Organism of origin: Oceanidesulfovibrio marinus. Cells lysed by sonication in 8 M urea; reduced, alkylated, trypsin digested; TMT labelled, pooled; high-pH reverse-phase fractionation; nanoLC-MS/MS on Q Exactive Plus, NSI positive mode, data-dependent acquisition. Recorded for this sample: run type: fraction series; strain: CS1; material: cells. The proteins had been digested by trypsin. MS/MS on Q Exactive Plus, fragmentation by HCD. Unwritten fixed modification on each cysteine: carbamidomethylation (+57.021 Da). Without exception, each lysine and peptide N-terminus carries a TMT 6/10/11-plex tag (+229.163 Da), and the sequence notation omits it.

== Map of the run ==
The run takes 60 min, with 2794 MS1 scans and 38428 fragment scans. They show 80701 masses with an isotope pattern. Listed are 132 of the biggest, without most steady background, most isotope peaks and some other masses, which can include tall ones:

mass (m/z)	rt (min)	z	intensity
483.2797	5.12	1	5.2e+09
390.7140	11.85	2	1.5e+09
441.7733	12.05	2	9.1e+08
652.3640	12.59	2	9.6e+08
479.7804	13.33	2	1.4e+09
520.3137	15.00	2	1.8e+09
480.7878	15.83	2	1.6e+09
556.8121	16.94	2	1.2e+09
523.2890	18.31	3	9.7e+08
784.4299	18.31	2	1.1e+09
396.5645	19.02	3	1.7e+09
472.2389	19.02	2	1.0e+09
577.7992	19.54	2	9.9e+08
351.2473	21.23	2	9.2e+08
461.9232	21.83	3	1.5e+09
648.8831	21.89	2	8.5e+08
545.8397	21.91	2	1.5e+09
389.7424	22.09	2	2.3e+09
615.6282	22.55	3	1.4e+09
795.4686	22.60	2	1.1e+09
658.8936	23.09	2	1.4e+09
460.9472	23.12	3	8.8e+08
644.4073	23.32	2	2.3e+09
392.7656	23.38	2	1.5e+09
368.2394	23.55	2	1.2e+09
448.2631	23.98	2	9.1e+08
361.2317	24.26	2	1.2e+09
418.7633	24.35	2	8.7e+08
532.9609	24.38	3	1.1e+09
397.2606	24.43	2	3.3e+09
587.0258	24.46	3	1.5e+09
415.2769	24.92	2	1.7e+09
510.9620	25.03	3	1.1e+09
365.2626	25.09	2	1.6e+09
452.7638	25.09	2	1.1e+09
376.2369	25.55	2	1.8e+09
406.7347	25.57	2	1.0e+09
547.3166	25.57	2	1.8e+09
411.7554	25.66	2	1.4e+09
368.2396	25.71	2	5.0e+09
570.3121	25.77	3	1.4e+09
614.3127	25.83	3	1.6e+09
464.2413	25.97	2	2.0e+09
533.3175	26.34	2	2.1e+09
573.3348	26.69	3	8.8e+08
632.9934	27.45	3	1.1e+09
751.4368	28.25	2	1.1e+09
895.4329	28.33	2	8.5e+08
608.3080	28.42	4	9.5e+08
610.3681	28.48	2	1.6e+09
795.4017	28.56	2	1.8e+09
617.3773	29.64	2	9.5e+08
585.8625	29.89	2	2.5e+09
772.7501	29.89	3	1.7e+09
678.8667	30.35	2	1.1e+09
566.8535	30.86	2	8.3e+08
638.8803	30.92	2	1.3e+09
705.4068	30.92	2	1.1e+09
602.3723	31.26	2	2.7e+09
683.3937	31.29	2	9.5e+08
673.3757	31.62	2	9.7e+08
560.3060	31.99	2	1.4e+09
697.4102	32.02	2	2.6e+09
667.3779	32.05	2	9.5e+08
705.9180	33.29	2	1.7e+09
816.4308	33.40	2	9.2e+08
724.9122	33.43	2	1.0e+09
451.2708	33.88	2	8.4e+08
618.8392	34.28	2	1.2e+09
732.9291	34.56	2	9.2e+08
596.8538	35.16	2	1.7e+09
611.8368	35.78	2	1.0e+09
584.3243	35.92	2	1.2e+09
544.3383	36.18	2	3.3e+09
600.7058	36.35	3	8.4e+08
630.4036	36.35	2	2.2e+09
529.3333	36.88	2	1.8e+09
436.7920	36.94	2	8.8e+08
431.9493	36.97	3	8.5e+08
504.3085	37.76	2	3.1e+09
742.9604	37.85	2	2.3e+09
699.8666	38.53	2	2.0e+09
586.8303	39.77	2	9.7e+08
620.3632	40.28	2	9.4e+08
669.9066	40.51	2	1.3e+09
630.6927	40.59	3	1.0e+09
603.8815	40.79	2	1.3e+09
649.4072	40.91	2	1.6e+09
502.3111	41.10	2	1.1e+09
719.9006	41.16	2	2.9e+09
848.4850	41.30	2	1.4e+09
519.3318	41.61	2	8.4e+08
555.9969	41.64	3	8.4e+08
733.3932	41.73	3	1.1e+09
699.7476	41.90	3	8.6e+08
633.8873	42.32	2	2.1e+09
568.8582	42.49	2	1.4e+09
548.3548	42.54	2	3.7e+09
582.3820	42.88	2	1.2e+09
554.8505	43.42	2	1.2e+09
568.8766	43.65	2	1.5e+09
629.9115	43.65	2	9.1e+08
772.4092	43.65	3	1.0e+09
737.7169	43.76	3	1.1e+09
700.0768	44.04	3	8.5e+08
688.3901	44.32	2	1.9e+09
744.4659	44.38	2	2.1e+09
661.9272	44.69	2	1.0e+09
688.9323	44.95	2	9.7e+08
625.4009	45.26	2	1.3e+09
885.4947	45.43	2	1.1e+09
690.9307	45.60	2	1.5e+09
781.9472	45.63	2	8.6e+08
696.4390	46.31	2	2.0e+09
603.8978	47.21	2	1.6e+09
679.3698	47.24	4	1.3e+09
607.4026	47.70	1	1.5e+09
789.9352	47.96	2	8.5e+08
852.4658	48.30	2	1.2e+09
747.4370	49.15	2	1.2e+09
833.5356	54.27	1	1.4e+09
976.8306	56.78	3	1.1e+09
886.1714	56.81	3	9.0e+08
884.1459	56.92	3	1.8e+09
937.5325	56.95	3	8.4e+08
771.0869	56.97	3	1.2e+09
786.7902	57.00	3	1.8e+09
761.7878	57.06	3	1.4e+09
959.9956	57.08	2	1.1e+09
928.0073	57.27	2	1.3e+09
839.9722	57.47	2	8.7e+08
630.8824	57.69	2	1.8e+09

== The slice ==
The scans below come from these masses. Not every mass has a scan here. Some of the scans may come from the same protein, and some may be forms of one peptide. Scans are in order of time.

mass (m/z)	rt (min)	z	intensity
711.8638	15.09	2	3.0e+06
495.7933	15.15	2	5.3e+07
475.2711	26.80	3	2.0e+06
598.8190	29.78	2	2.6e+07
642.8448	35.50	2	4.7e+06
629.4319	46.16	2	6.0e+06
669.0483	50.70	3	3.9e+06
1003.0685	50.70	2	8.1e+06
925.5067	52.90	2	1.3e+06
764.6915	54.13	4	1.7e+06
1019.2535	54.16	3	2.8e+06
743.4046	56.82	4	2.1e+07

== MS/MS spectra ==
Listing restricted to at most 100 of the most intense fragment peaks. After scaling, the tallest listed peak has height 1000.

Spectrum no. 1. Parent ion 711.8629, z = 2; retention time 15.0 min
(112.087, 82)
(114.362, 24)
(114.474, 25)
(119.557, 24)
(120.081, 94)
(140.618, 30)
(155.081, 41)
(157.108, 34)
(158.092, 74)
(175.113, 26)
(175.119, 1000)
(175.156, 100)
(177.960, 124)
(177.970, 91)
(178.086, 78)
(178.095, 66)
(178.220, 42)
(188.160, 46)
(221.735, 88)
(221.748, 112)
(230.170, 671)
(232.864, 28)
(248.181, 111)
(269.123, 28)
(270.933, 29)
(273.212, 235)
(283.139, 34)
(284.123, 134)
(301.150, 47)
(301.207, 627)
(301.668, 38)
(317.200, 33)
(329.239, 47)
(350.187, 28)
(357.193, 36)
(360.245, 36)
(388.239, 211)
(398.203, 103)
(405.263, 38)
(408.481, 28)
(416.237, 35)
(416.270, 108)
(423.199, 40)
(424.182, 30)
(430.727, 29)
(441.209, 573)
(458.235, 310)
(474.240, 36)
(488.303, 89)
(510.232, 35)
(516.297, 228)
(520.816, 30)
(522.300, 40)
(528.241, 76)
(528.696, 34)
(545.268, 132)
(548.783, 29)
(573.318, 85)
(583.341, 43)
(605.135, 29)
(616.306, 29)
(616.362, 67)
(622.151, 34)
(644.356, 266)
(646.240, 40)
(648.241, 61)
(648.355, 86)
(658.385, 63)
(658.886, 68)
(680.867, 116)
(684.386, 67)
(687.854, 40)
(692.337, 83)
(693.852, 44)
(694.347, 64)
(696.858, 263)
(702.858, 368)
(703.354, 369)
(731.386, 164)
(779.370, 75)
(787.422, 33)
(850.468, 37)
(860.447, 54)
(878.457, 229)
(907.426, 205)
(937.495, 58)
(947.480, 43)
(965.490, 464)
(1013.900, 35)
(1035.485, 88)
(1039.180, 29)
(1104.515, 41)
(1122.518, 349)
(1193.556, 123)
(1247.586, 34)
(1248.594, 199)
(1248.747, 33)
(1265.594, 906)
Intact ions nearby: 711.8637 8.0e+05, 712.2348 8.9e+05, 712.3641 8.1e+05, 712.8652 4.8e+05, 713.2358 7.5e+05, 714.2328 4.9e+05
Likeliest peptide: ASQGASFSPGER
ID confidence: 0.99
Interpreted peaks: 112.087 R-NH3 immonium; 120.081 F immonium; 155.081 internal PG; 157.108 y1-H2O; 158.092 y1-NH3; 175.119 y1; 230.170 tag ion; 273.212 a1; 284.123 internal PGE; 301.207 b1; 360.245 a2; 388.239 b2; 441.209 y4-NH3; 458.235 y4; 488.303 a3; 516.297 b3; 528.241 y5-NH3; 545.268 y5; 573.318 b4; 616.362 a5; 644.356 b5; 692.337 y6; 702.858 prec-H2O^2; 703.354 prec-NH3^2; 731.386 b6; 779.370 y7; 860.447 b7-H2O; 878.457 b7; 907.426 y9; 937.495 a8; 947.480 b8-H2O; 965.490 b8; 1035.485 y10; 1104.515 y11-H2O; 1122.518 y11; 1248.594 b11

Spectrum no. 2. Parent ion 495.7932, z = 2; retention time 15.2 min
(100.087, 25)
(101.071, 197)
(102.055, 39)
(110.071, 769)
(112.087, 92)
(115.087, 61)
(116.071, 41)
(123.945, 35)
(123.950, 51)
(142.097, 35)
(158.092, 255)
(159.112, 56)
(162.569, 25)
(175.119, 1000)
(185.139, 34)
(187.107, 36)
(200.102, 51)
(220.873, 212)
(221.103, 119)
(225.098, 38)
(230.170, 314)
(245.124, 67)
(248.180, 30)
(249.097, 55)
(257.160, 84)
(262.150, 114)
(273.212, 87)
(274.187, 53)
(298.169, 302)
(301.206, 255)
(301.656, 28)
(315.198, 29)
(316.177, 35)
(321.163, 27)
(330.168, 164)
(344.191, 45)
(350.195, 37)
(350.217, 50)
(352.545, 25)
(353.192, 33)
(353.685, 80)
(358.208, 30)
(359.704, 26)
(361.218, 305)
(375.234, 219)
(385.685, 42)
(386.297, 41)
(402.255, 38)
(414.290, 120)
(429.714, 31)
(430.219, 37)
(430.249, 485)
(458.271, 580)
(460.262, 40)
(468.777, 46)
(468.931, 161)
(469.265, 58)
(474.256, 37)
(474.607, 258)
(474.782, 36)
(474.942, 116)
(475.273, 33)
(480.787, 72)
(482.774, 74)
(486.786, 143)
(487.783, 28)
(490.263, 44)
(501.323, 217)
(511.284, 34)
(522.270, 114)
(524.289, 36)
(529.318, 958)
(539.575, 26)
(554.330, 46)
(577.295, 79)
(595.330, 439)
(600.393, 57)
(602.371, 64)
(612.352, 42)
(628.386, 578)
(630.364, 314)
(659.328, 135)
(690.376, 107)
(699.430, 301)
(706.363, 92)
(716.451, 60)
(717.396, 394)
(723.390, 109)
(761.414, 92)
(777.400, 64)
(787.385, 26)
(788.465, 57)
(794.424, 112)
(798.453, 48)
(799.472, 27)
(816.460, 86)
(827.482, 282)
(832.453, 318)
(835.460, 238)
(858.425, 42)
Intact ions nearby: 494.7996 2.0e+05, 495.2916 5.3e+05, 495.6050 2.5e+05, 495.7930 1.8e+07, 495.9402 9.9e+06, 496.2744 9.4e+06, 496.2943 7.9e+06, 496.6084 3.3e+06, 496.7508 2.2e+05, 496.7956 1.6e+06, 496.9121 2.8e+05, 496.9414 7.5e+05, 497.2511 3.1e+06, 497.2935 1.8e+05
Likeliest peptide: AISESVR
ID confidence: 0.99
Interpreted peaks: 102.055 E immonium; 112.087 R-NH3 immonium; 158.092 y1-NH3; 175.119 y1; 230.170 tag ion; 257.160 y2-NH3; 273.212 a1; 274.187 y2; 301.206 b1; 330.168 internal ISE; 344.191 y3-NH3; 361.218 y3; 386.297 a2; 414.290 b2; 486.786 prec-H2O^2; 490.263 y4; 501.323 b3; 577.295 y5; 602.371 a4; 612.352 b4-H2O; 630.364 b4; 690.376 y6; 717.396 b5; 788.465 a6; 798.453 b6-H2O; 816.460 b6
Likely co-fragmented peptide: AEVVAQHM(ox)ISR/3 at m/z 495.94, with 262.150 y2; 375.234 y3; 430.249 b2; 522.270 y4; 529.318 b3; 628.386 b4; 659.328 y5; 787.385 y6; 827.482 b6; 858.425 y7

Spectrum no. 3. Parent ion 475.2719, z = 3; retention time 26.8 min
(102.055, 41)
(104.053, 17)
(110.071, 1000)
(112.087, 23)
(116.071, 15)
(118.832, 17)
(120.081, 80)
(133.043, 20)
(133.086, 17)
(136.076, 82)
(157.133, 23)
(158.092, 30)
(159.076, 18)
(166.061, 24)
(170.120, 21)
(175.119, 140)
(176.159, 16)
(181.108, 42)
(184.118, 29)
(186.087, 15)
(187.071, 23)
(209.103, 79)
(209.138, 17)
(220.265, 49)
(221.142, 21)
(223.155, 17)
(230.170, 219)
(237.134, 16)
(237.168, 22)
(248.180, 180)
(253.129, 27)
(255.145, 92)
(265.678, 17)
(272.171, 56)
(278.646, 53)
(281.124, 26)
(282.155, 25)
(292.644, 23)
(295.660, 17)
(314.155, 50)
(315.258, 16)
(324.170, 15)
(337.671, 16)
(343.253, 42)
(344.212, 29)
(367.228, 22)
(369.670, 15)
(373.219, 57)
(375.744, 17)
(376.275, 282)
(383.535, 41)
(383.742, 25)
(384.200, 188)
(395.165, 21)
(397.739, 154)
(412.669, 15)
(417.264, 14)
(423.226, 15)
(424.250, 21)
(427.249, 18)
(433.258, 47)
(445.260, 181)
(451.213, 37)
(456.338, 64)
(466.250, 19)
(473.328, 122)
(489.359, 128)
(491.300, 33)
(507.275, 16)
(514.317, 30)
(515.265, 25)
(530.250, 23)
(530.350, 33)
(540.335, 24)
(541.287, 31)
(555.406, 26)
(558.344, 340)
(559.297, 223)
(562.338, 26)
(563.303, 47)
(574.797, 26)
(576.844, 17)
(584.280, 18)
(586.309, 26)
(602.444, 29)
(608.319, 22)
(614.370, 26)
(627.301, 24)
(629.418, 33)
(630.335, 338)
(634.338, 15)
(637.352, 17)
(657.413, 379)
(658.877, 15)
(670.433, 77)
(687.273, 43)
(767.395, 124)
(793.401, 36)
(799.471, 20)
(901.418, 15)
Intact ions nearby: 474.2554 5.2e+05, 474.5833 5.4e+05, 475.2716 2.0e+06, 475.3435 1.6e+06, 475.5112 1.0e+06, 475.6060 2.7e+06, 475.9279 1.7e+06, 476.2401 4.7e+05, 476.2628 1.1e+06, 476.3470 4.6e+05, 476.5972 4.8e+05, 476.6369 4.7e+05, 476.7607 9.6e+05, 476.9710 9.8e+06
Likeliest peptide: NTLVHAWTPR
ID confidence: 0.99
Interpreted peaks: 110.071 H immonium; 112.087 R-NH3 immonium; 158.092 y1-NH3; 175.119 y1; 181.108 internal HA-CO; 209.103 internal HA; 209.138 internal VH-CO; 230.170 tag ion; 237.134 internal VH; 255.145 y2-NH3; 272.171 y2; 344.212 b1; 373.219 y3; 384.200 y6^2; 397.739 b5^2; 417.264 a2; 424.250 b6-H2O^2; 427.249 b2-H2O; 433.258 b6^2; 445.260 b2; 530.350 a3; 540.335 b3-H2O; 541.287 y4-H2O; 558.344 b3; 559.297 y4; 629.418 a4; 630.335 y5; 657.413 b4; 767.395 y6

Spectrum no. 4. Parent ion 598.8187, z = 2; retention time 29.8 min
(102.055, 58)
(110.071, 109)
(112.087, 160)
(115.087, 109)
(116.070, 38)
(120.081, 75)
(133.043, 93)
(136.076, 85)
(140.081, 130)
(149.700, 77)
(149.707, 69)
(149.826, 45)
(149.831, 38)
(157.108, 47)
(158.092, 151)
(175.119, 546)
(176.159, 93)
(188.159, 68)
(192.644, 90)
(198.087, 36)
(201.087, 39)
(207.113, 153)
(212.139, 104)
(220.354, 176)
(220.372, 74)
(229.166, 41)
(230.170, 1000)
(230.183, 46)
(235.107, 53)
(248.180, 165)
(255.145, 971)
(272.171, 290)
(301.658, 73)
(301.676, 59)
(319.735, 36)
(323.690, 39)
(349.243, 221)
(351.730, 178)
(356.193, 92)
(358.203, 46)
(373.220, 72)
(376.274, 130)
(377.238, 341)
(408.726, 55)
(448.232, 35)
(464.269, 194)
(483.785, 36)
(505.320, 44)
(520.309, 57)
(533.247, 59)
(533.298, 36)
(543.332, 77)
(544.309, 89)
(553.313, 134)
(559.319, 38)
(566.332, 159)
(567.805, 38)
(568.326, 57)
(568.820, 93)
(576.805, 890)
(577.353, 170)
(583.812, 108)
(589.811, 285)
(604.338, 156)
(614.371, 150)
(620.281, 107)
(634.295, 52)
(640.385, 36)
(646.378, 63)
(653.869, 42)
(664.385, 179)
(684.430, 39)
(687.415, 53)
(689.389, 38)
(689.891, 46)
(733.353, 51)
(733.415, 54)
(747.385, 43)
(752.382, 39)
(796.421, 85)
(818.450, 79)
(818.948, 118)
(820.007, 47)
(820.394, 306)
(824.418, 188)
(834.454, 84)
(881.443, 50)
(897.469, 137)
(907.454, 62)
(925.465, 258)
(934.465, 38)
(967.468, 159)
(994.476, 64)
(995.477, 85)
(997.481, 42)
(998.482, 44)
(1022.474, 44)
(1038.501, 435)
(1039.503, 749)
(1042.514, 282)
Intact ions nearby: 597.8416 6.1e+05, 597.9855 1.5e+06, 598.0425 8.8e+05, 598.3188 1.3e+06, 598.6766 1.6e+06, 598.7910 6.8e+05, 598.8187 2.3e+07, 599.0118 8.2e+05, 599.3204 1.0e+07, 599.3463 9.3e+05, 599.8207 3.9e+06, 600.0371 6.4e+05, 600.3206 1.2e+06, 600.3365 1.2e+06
Likeliest peptide: FSLSCTPR
ID confidence: 0.99
Interpreted peaks: 112.087 R-NH3 immonium; 120.081 F immonium; 133.043 C(cam) immonium; 157.108 y1-H2O; 158.092 y1-NH3; 175.119 y1; 230.170 tag ion; 255.145 y2-NH3; 272.171 y2; 349.243 a1; 356.193 y3-NH3; 373.220 y3; 377.238 b1; 464.269 b2; 533.247 y4; 577.353 b3; 589.811 prec-H2O^2; 620.281 y5; 646.378 b4-H2O; 664.385 b4; 796.421 a5; 820.394 y7; 824.418 b5; 897.469 a6; 907.454 b6-H2O; 925.465 b6

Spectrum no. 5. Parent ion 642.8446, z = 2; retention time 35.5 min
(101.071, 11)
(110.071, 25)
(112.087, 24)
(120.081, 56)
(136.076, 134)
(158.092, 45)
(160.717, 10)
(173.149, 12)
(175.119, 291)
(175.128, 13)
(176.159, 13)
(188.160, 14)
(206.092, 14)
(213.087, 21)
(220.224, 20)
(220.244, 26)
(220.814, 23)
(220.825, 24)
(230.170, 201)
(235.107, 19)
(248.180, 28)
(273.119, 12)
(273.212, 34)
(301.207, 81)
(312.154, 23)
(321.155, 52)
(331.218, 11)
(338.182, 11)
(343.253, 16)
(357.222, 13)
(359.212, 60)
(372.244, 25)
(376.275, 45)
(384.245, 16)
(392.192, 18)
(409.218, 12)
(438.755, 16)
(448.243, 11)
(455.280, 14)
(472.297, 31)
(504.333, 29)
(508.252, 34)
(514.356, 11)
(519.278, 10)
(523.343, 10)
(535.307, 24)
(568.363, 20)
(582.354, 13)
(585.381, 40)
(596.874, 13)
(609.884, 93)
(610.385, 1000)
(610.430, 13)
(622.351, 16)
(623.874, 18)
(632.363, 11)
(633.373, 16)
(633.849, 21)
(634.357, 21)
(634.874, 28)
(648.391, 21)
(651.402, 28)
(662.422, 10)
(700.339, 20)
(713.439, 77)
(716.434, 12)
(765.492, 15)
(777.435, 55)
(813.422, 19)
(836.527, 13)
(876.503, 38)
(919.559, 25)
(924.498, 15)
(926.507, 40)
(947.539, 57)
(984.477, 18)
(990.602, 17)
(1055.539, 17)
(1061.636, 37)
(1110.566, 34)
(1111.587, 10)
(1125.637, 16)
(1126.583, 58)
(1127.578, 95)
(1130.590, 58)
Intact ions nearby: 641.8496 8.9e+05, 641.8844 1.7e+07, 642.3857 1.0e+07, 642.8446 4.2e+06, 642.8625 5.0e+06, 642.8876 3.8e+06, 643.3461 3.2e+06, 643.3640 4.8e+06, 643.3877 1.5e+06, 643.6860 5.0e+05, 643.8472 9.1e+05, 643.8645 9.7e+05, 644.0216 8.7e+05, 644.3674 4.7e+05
Likeliest peptide: AAYLEFADR
ID confidence: 0.99
Interpreted peaks: 112.087 R-NH3 immonium; 120.081 F immonium; 136.076 Y immonium; 158.092 y1-NH3; 175.119 y1; 230.170 tag ion; 273.119 y2-NH3; 273.212 a1; 301.207 b1; 372.244 b2; 508.252 y4; 535.307 b3; 648.391 b4; 777.435 b5; 924.498 b6; 984.477 y8; 1110.566 b8
Likely co-fragmented peptide: ELLQYAYR/2 at m/z 642.86, with 338.182 y2; 409.218 y3; 472.297 b2; 585.381 b3; 700.339 y5; 713.439 b4; 813.422 y6; 876.503 b5; 926.507 y7; 947.539 b6

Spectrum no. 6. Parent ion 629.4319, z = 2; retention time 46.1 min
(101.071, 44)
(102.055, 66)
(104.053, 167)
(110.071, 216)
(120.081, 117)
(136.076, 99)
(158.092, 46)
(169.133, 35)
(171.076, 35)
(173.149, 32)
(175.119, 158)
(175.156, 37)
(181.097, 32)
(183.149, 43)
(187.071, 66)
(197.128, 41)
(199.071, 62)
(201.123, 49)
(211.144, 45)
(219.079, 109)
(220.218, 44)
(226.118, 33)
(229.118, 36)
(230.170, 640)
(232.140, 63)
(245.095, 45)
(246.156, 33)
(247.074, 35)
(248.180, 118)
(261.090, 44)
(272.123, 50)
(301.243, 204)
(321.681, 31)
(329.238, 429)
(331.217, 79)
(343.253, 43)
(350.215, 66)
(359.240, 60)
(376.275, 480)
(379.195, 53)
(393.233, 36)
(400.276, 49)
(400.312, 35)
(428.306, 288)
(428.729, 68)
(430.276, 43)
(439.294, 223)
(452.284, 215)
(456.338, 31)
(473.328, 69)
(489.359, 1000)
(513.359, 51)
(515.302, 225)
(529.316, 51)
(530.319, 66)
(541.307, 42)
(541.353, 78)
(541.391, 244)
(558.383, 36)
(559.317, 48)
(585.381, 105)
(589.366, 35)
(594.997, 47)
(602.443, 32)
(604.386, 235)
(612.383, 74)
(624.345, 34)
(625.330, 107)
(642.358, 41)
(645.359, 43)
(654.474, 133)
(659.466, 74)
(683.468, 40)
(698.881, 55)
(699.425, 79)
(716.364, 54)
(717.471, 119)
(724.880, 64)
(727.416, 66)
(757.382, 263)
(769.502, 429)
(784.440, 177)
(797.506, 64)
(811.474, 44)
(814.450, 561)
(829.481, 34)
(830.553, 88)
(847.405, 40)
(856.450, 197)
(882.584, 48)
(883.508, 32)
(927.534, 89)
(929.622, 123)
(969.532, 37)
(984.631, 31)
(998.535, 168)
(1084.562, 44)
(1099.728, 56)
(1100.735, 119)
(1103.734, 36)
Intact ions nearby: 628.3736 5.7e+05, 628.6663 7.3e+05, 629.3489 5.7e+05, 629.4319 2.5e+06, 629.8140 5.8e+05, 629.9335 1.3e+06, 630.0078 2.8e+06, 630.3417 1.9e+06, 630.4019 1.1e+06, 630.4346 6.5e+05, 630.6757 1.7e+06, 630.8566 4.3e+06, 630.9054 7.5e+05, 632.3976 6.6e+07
Likeliest peptide: VVILDIK
ID confidence: 0.99
Interpreted peaks: 230.170 tag ion; 301.243 a1; 329.238 b1; 359.240 y4^2; 376.275 y1; 400.312 a2; 428.306 b2; 489.359 y2; 541.391 b3; 604.386 y3; 654.474 b4; 717.471 y4; 769.502 b5; 830.553 y5; 882.584 b6; 929.622 y6

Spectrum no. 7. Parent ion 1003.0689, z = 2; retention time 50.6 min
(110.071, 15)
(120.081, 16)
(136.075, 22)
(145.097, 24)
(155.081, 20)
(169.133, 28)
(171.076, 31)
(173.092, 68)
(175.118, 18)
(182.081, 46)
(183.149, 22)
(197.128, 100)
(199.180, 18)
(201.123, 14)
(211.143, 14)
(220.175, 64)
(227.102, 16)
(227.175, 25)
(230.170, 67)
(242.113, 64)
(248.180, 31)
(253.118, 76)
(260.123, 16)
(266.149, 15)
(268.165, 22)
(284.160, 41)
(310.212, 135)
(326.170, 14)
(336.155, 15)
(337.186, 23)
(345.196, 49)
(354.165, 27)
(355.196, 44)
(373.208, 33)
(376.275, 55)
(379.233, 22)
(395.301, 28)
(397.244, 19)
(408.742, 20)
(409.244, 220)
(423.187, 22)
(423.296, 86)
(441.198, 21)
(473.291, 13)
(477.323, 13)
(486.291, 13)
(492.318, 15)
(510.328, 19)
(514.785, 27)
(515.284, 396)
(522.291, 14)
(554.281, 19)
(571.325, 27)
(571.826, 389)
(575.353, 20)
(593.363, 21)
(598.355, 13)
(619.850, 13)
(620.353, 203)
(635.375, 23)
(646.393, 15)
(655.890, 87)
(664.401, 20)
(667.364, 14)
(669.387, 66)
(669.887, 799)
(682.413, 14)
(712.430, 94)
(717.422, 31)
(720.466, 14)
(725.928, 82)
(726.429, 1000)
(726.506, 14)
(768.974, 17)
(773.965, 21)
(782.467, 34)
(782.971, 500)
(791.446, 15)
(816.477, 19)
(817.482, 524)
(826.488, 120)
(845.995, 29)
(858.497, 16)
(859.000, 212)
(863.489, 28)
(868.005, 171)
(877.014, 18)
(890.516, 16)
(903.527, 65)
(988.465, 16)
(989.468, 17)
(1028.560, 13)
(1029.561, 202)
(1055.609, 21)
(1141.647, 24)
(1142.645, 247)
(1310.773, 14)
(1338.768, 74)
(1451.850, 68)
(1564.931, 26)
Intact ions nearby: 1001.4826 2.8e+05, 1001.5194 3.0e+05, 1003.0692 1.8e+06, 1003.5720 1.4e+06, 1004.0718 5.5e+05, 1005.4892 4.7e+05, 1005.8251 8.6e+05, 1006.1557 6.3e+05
Likeliest peptide: DKDPDIPVILSTAY
ID confidence: 0.99
Interpreted peaks: 136.075 Y immonium; 145.097 internal TA-CO; 155.081 internal TA-H2O; 169.133 internal PV-CO; 173.092 internal TA; 182.081 y1; 183.149 internal IP-CO; 197.128 internal PV; 199.180 internal IL-CO; 201.123 internal LS; 211.143 internal IP; 227.175 internal IL; 230.170 tag ion; 242.113 internal STA-H2O; 253.118 y2; 260.123 internal STA; 310.212 internal IPV; 326.170 internal PDI; 336.155 y3-H2O; 345.196 b1; 354.165 y3; 373.208 internal LSTA; 423.187 y4-H2O; 423.296 internal IPVI; 441.198 y4; 473.291 internal KD; 510.328 internal PVILS; 522.291 internal PDIPV; 554.281 y5; 620.353 b7^2; 635.375 internal PDIPVI; 667.364 y6; 669.887 b8^2; 717.422 b9-H2O^2; 726.429 b9^2; 773.965 b10-H2O^2; 782.971 b10^2; 817.482 b3; 826.488 b11^2; 863.489 y8; 868.005 b12-H2O^2; 877.014 b12^2; 903.527 b13-H2O^2; 1029.561 b5; 1142.645 b6; 1310.773 a8; 1338.768 b8; 1451.850 b9; 1564.931 b10

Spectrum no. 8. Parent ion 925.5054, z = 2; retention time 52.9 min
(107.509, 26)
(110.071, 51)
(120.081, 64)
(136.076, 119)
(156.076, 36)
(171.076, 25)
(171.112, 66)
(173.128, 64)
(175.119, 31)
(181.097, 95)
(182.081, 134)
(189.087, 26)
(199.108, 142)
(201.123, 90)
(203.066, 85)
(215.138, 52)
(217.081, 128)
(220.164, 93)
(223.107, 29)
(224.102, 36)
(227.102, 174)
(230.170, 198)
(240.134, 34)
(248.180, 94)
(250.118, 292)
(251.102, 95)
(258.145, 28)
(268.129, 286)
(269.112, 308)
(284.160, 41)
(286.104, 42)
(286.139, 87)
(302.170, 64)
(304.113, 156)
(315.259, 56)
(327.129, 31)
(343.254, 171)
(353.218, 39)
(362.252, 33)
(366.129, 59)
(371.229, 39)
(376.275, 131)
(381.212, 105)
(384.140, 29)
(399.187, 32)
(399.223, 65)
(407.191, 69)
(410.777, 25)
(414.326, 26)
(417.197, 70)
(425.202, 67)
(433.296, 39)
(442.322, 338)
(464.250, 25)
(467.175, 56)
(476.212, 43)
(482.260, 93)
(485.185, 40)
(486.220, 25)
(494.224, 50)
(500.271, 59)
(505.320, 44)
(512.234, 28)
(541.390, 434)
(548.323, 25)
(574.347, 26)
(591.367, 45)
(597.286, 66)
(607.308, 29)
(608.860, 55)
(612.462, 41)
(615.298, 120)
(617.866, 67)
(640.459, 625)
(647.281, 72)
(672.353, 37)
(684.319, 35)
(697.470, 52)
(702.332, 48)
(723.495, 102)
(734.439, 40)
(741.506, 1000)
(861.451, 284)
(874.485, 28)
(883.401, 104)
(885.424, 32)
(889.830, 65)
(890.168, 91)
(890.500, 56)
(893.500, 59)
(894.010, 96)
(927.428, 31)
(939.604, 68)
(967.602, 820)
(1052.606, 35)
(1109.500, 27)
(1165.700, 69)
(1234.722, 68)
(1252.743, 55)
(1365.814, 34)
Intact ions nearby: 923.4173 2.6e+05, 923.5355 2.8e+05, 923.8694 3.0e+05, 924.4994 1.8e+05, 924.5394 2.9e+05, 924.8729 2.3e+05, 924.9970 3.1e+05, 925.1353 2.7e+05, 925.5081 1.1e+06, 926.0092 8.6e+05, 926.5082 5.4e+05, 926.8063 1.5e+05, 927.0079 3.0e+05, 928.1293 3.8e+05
Likeliest peptide: LVVVTPEPTSLTDSY
ID confidence: 0.99
Interpreted peaks: 136.076 Y immonium; 171.076 internal TS-H2O; 171.112 internal TP-CO; 173.128 internal VT-CO; 181.097 internal TP-H2O; 182.081 y1; 189.087 internal TS; 199.108 internal TP; 201.123 internal VT; 203.066 internal DS; 215.138 internal LT; 217.081 internal TD; 227.102 internal PE; 230.170 tag ion; 251.102 y2-H2O; 268.129 internal PTS-H2O; 269.112 y2; 284.160 internal TSL-H2O; 286.104 internal TDS-H2O; 286.139 internal PTS; 302.170 internal TSL; 304.113 internal TDS; 315.259 a1; 343.254 b1; 366.129 y3-H2O; 384.140 y3; 399.223 internal PTSL; 414.326 a2; 417.197 internal SLTD; 425.202 internal TPEP; 442.322 b2; 467.175 y4-H2O; 485.185 y4; 500.271 internal PTSLT; 512.234 internal PEPTS; 541.390 b3; 612.462 a4; 615.298 internal PTSLTD; 640.459 b4; 723.495 b5-H2O; 741.506 b5; 883.401 y8; 939.604 a7; 967.602 b7; 1109.500 y10; 1165.700 b9; 1234.722 b10-H2O; 1252.743 b10; 1365.814 b11

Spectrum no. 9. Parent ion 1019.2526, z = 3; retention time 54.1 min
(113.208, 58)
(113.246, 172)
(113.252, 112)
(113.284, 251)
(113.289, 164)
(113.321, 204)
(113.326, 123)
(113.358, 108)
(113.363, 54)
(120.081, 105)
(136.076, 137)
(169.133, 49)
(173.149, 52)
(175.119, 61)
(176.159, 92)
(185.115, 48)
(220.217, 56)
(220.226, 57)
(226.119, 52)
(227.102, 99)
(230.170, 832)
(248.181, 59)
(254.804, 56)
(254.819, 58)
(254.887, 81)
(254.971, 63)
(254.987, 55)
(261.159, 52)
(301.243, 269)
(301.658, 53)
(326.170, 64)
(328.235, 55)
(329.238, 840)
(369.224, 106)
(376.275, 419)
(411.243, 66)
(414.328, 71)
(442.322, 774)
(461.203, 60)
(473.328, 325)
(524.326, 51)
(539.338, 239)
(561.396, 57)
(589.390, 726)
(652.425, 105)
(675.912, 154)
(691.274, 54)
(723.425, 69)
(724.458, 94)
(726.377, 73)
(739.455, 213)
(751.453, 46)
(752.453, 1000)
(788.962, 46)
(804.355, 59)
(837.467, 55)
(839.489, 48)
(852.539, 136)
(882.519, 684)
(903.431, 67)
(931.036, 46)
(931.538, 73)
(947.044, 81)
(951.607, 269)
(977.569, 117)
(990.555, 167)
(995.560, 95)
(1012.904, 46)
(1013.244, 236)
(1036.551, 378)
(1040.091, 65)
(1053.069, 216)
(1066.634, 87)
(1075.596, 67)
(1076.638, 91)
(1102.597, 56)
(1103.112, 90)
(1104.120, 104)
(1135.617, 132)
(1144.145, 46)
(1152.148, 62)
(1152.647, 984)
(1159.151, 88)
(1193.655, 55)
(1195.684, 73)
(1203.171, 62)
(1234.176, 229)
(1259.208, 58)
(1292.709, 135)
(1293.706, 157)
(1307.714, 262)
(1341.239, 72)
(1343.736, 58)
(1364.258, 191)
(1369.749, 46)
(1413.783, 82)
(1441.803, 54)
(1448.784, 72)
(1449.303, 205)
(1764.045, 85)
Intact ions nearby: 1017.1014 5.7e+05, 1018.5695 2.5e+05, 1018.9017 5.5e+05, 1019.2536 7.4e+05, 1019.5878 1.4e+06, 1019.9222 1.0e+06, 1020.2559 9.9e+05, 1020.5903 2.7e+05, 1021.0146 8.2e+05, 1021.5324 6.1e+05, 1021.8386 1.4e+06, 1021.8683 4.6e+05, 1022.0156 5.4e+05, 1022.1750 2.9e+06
Likeliest peptide: VIFYPGAVSEPNKEDVLSLYK
ID confidence: 0.99
Interpreted peaks: 120.081 F immonium; 136.076 Y immonium; 226.119 internal PGA; 227.102 internal EP; 230.170 tag ion; 261.159 internal IF; 301.243 a1; 329.238 b1; 376.275 y1; 414.328 a2; 442.322 b2; 539.338 y2; 561.396 a3; 589.390 b3; 652.425 y3; 724.458 a4; 739.455 y4; 752.453 b4; 852.539 y5; 882.519 y11^2; 931.036 b13^2; 931.538 b13^2 isotope; 947.044 y12^2; 951.607 y6; 977.569 b7; 990.555 y13^2; 995.560 b14^2; 1013.244 prec-H2O^3; 1040.091 y14^2; 1053.069 b15^2; 1066.634 y7; 1075.596 y15^2; 1076.638 b8; 1102.597 b16^2; 1104.120 y16^2; 1144.145 y17-NH3^2; 1152.647 y17^2; 1159.151 b17^2; 1193.655 b18-H2O^2; 1195.684 y8; 1234.176 y18^2; 1259.208 b19^2; 1292.709 b10; 1293.706 b10 isotope; 1307.714 y19^2; 1364.258 y20^2; 1764.045 y11

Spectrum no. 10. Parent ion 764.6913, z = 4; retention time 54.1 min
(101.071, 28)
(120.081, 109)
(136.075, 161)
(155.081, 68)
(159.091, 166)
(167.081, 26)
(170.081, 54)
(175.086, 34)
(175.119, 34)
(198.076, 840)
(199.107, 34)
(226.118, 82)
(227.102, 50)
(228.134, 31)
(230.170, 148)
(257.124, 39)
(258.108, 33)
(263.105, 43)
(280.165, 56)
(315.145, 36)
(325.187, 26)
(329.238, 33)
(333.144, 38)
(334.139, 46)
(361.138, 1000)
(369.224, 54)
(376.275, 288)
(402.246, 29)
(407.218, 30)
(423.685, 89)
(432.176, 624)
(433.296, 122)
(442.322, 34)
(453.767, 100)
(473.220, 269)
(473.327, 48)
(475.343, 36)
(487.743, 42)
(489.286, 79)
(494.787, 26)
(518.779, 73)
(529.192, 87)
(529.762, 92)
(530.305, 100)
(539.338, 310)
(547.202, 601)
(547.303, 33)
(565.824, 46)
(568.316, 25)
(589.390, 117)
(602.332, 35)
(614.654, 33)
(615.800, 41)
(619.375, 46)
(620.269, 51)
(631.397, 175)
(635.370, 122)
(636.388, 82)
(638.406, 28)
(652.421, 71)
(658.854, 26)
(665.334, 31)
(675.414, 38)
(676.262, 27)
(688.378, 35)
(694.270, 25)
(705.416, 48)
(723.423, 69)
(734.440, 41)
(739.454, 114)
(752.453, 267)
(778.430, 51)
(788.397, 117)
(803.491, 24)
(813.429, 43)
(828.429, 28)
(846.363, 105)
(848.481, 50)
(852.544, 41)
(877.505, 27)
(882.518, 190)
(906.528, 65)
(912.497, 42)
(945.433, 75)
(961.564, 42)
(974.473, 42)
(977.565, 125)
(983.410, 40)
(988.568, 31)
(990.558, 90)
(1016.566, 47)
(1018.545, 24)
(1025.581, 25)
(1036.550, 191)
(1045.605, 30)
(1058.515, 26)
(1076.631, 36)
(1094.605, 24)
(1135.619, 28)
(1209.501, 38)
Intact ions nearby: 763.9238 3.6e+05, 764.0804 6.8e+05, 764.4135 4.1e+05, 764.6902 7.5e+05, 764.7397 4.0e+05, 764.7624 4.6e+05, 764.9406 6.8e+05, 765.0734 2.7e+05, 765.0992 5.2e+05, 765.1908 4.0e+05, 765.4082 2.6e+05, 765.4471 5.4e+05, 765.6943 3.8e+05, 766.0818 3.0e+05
Same neutral mass as scan 9, in a different charge state and at about the same time. The peaks in common include scan 9's b8, y1, y2, y3, y4, y5, y11^2 and y13^2.
Likeliest peptide: VIFYPGAVSEPNKEDVLSLYK
ID confidence: 0.99
Interpreted peaks: 120.081 F immonium; 136.075 Y immonium; 226.118 internal PGA; 228.134 internal GAV; 230.170 tag ion; 325.187 internal PGAV; 329.238 b1; 376.275 y1; 442.322 b2; 539.338 y2; 589.390 b3; 602.332 internal KED; 652.421 y3; 734.440 b4-H2O; 739.454 y4; 752.453 b4; 813.429 internal PNKED; 852.544 y5; 882.518 y11^2; 906.528 b6; 912.497 internal PNKEDV; 977.565 b7; 990.558 y13^2; 1076.631 b8

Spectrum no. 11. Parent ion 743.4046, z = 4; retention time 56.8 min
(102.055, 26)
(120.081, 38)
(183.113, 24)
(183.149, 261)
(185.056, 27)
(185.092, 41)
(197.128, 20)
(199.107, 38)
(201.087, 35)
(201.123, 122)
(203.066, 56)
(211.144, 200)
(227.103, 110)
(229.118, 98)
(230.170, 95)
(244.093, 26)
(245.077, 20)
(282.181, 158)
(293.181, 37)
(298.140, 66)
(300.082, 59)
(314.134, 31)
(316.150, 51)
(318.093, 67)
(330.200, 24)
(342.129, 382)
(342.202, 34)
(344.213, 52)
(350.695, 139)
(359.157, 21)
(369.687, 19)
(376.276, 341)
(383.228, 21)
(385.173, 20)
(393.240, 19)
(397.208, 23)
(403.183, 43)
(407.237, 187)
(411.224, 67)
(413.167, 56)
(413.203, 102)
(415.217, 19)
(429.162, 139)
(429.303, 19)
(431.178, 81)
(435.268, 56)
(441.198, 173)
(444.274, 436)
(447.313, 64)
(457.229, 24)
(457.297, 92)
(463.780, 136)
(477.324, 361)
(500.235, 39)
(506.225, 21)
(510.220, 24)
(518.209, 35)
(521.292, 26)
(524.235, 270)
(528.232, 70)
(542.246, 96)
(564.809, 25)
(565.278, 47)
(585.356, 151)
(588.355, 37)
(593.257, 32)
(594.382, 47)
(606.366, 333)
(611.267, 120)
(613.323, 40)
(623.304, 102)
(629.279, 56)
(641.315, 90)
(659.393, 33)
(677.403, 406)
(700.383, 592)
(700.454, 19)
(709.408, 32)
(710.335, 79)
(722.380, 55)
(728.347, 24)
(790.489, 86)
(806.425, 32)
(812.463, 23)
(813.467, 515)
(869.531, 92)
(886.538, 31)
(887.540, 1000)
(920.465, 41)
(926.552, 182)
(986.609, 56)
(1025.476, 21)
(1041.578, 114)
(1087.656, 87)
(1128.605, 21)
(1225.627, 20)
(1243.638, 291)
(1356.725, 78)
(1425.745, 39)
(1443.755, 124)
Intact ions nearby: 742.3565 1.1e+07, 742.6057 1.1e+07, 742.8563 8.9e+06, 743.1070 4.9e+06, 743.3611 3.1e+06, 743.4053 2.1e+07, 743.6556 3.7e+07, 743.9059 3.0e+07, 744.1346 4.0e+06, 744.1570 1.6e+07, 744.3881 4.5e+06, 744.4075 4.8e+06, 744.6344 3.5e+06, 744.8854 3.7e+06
Likeliest peptide: NIQDLLDSDISPEDVTVPLAETK
ID confidence: 0.99
Interpreted peaks: 102.055 E immonium; 183.113 internal IS-H2O; 183.149 internal PL-CO; 185.056 internal DS-H2O; 185.092 internal SP; 197.128 internal VP; 199.107 internal PE-CO; 201.087 internal AE; 201.123 internal IS; 203.066 internal DS; 211.144 internal PL; 227.103 internal PE; 229.118 internal DL; 230.170 tag ion; 244.093 internal QD; 245.077 internal ED; 282.181 internal PLA; 298.140 internal LDS-H2O; 300.082 internal DSD-H2O; 314.134 internal SPE; 316.150 internal LDS; 318.093 internal DSD; 330.200 y4-H2O^2; 342.129 internal PED; 342.202 internal DLL; 344.213 b1; 376.276 y1; 403.183 internal SDIS; 411.224 internal PLAE; 413.203 internal DISP; 415.217 internal DVTV; 429.162 internal SPED; 429.303 a2; 431.178 internal LDSD; 435.268 y6-H2O^2; 441.198 internal PEDV; 444.274 y6^2; 457.229 internal DLLD; 457.297 b2; 477.324 y2; 542.246 internal PEDVT; 585.356 b3; 588.355 y3-H2O; 606.366 y3; 641.315 internal PEDVTV; 659.393 y4-H2O; 677.403 y4; 700.383 b4; 790.489 y5; 813.467 b5; 869.531 y6-H2O; 887.540 y6; 926.552 b6; 986.609 y7; 1041.578 b7; 1087.656 y8; 1128.605 b8; 1225.627 b9-H2O; 1243.638 b9; 1356.725 b10; 1425.745 b11-H2O; 1443.755 b11

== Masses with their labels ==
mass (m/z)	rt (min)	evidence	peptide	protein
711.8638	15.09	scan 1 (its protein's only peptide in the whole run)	ASQGASFSPGER	Uncharacterized protein (A0ABX6NK55) (rests on one peptide)
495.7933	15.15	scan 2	AISESVR	MinD/ParA family protein (A0A6P1ZDY4)
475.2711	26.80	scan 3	NTLVHAWTPR	Glycosyltransferase family 4 protein (A0ABX6NGW3)
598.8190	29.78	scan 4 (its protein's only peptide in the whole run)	FSLSCTPR	Glycoside hydrolase family 15 protein (A0A6P1ZJR6) (rests on one peptide)
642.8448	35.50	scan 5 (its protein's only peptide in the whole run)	AAYLEFADR	LemA family protein (A0ABX6NK40) (rests on one peptide)
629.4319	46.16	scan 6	VVILDIK	Response regulator (A0A6P1ZEZ2)
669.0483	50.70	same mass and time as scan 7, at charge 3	DKDPDIPVILSTAY	Response regulator (A0A6P1ZEZ2)
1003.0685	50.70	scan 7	DKDPDIPVILSTAY	Response regulator (A0A6P1ZEZ2)
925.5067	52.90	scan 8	LVVVTPEPTSLTDSY	MinD/ParA family protein (A0A6P1ZDY4)
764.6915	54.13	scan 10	VIFYPGAVSEPNKEDVLSLYK	Glycosyltransferase family 4 protein (A0ABX6NGW3)
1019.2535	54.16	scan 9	VIFYPGAVSEPNKEDVLSLYK	Glycosyltransferase family 4 protein (A0ABX6NGW3)
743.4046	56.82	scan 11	NIQDLLDSDISPEDVTVPLAETK	MinD/ParA family protein (A0A6P1ZDY4)

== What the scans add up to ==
- Scans 2, 8 and 11: 3 peptides of MinD/ParA family protein (DQK91_20840, A0A6P1ZDY4). These scans cover residues 61-83, 145-159 and 217-223 of its 275 residues.
- Scans 3, 9 and 10: 2 peptides of Glycosyltransferase family 4 protein (E8L03_13020, A0ABX6NGW3). These scans cover residues 72-81 and 208-228 of its 385 residues.
- Scans 6 and 7: 2 peptides of Response regulator (DQK91_20155, A0A6P1ZEZ2). These scans cover residues 51-57 and 73-86 of its 125 residues.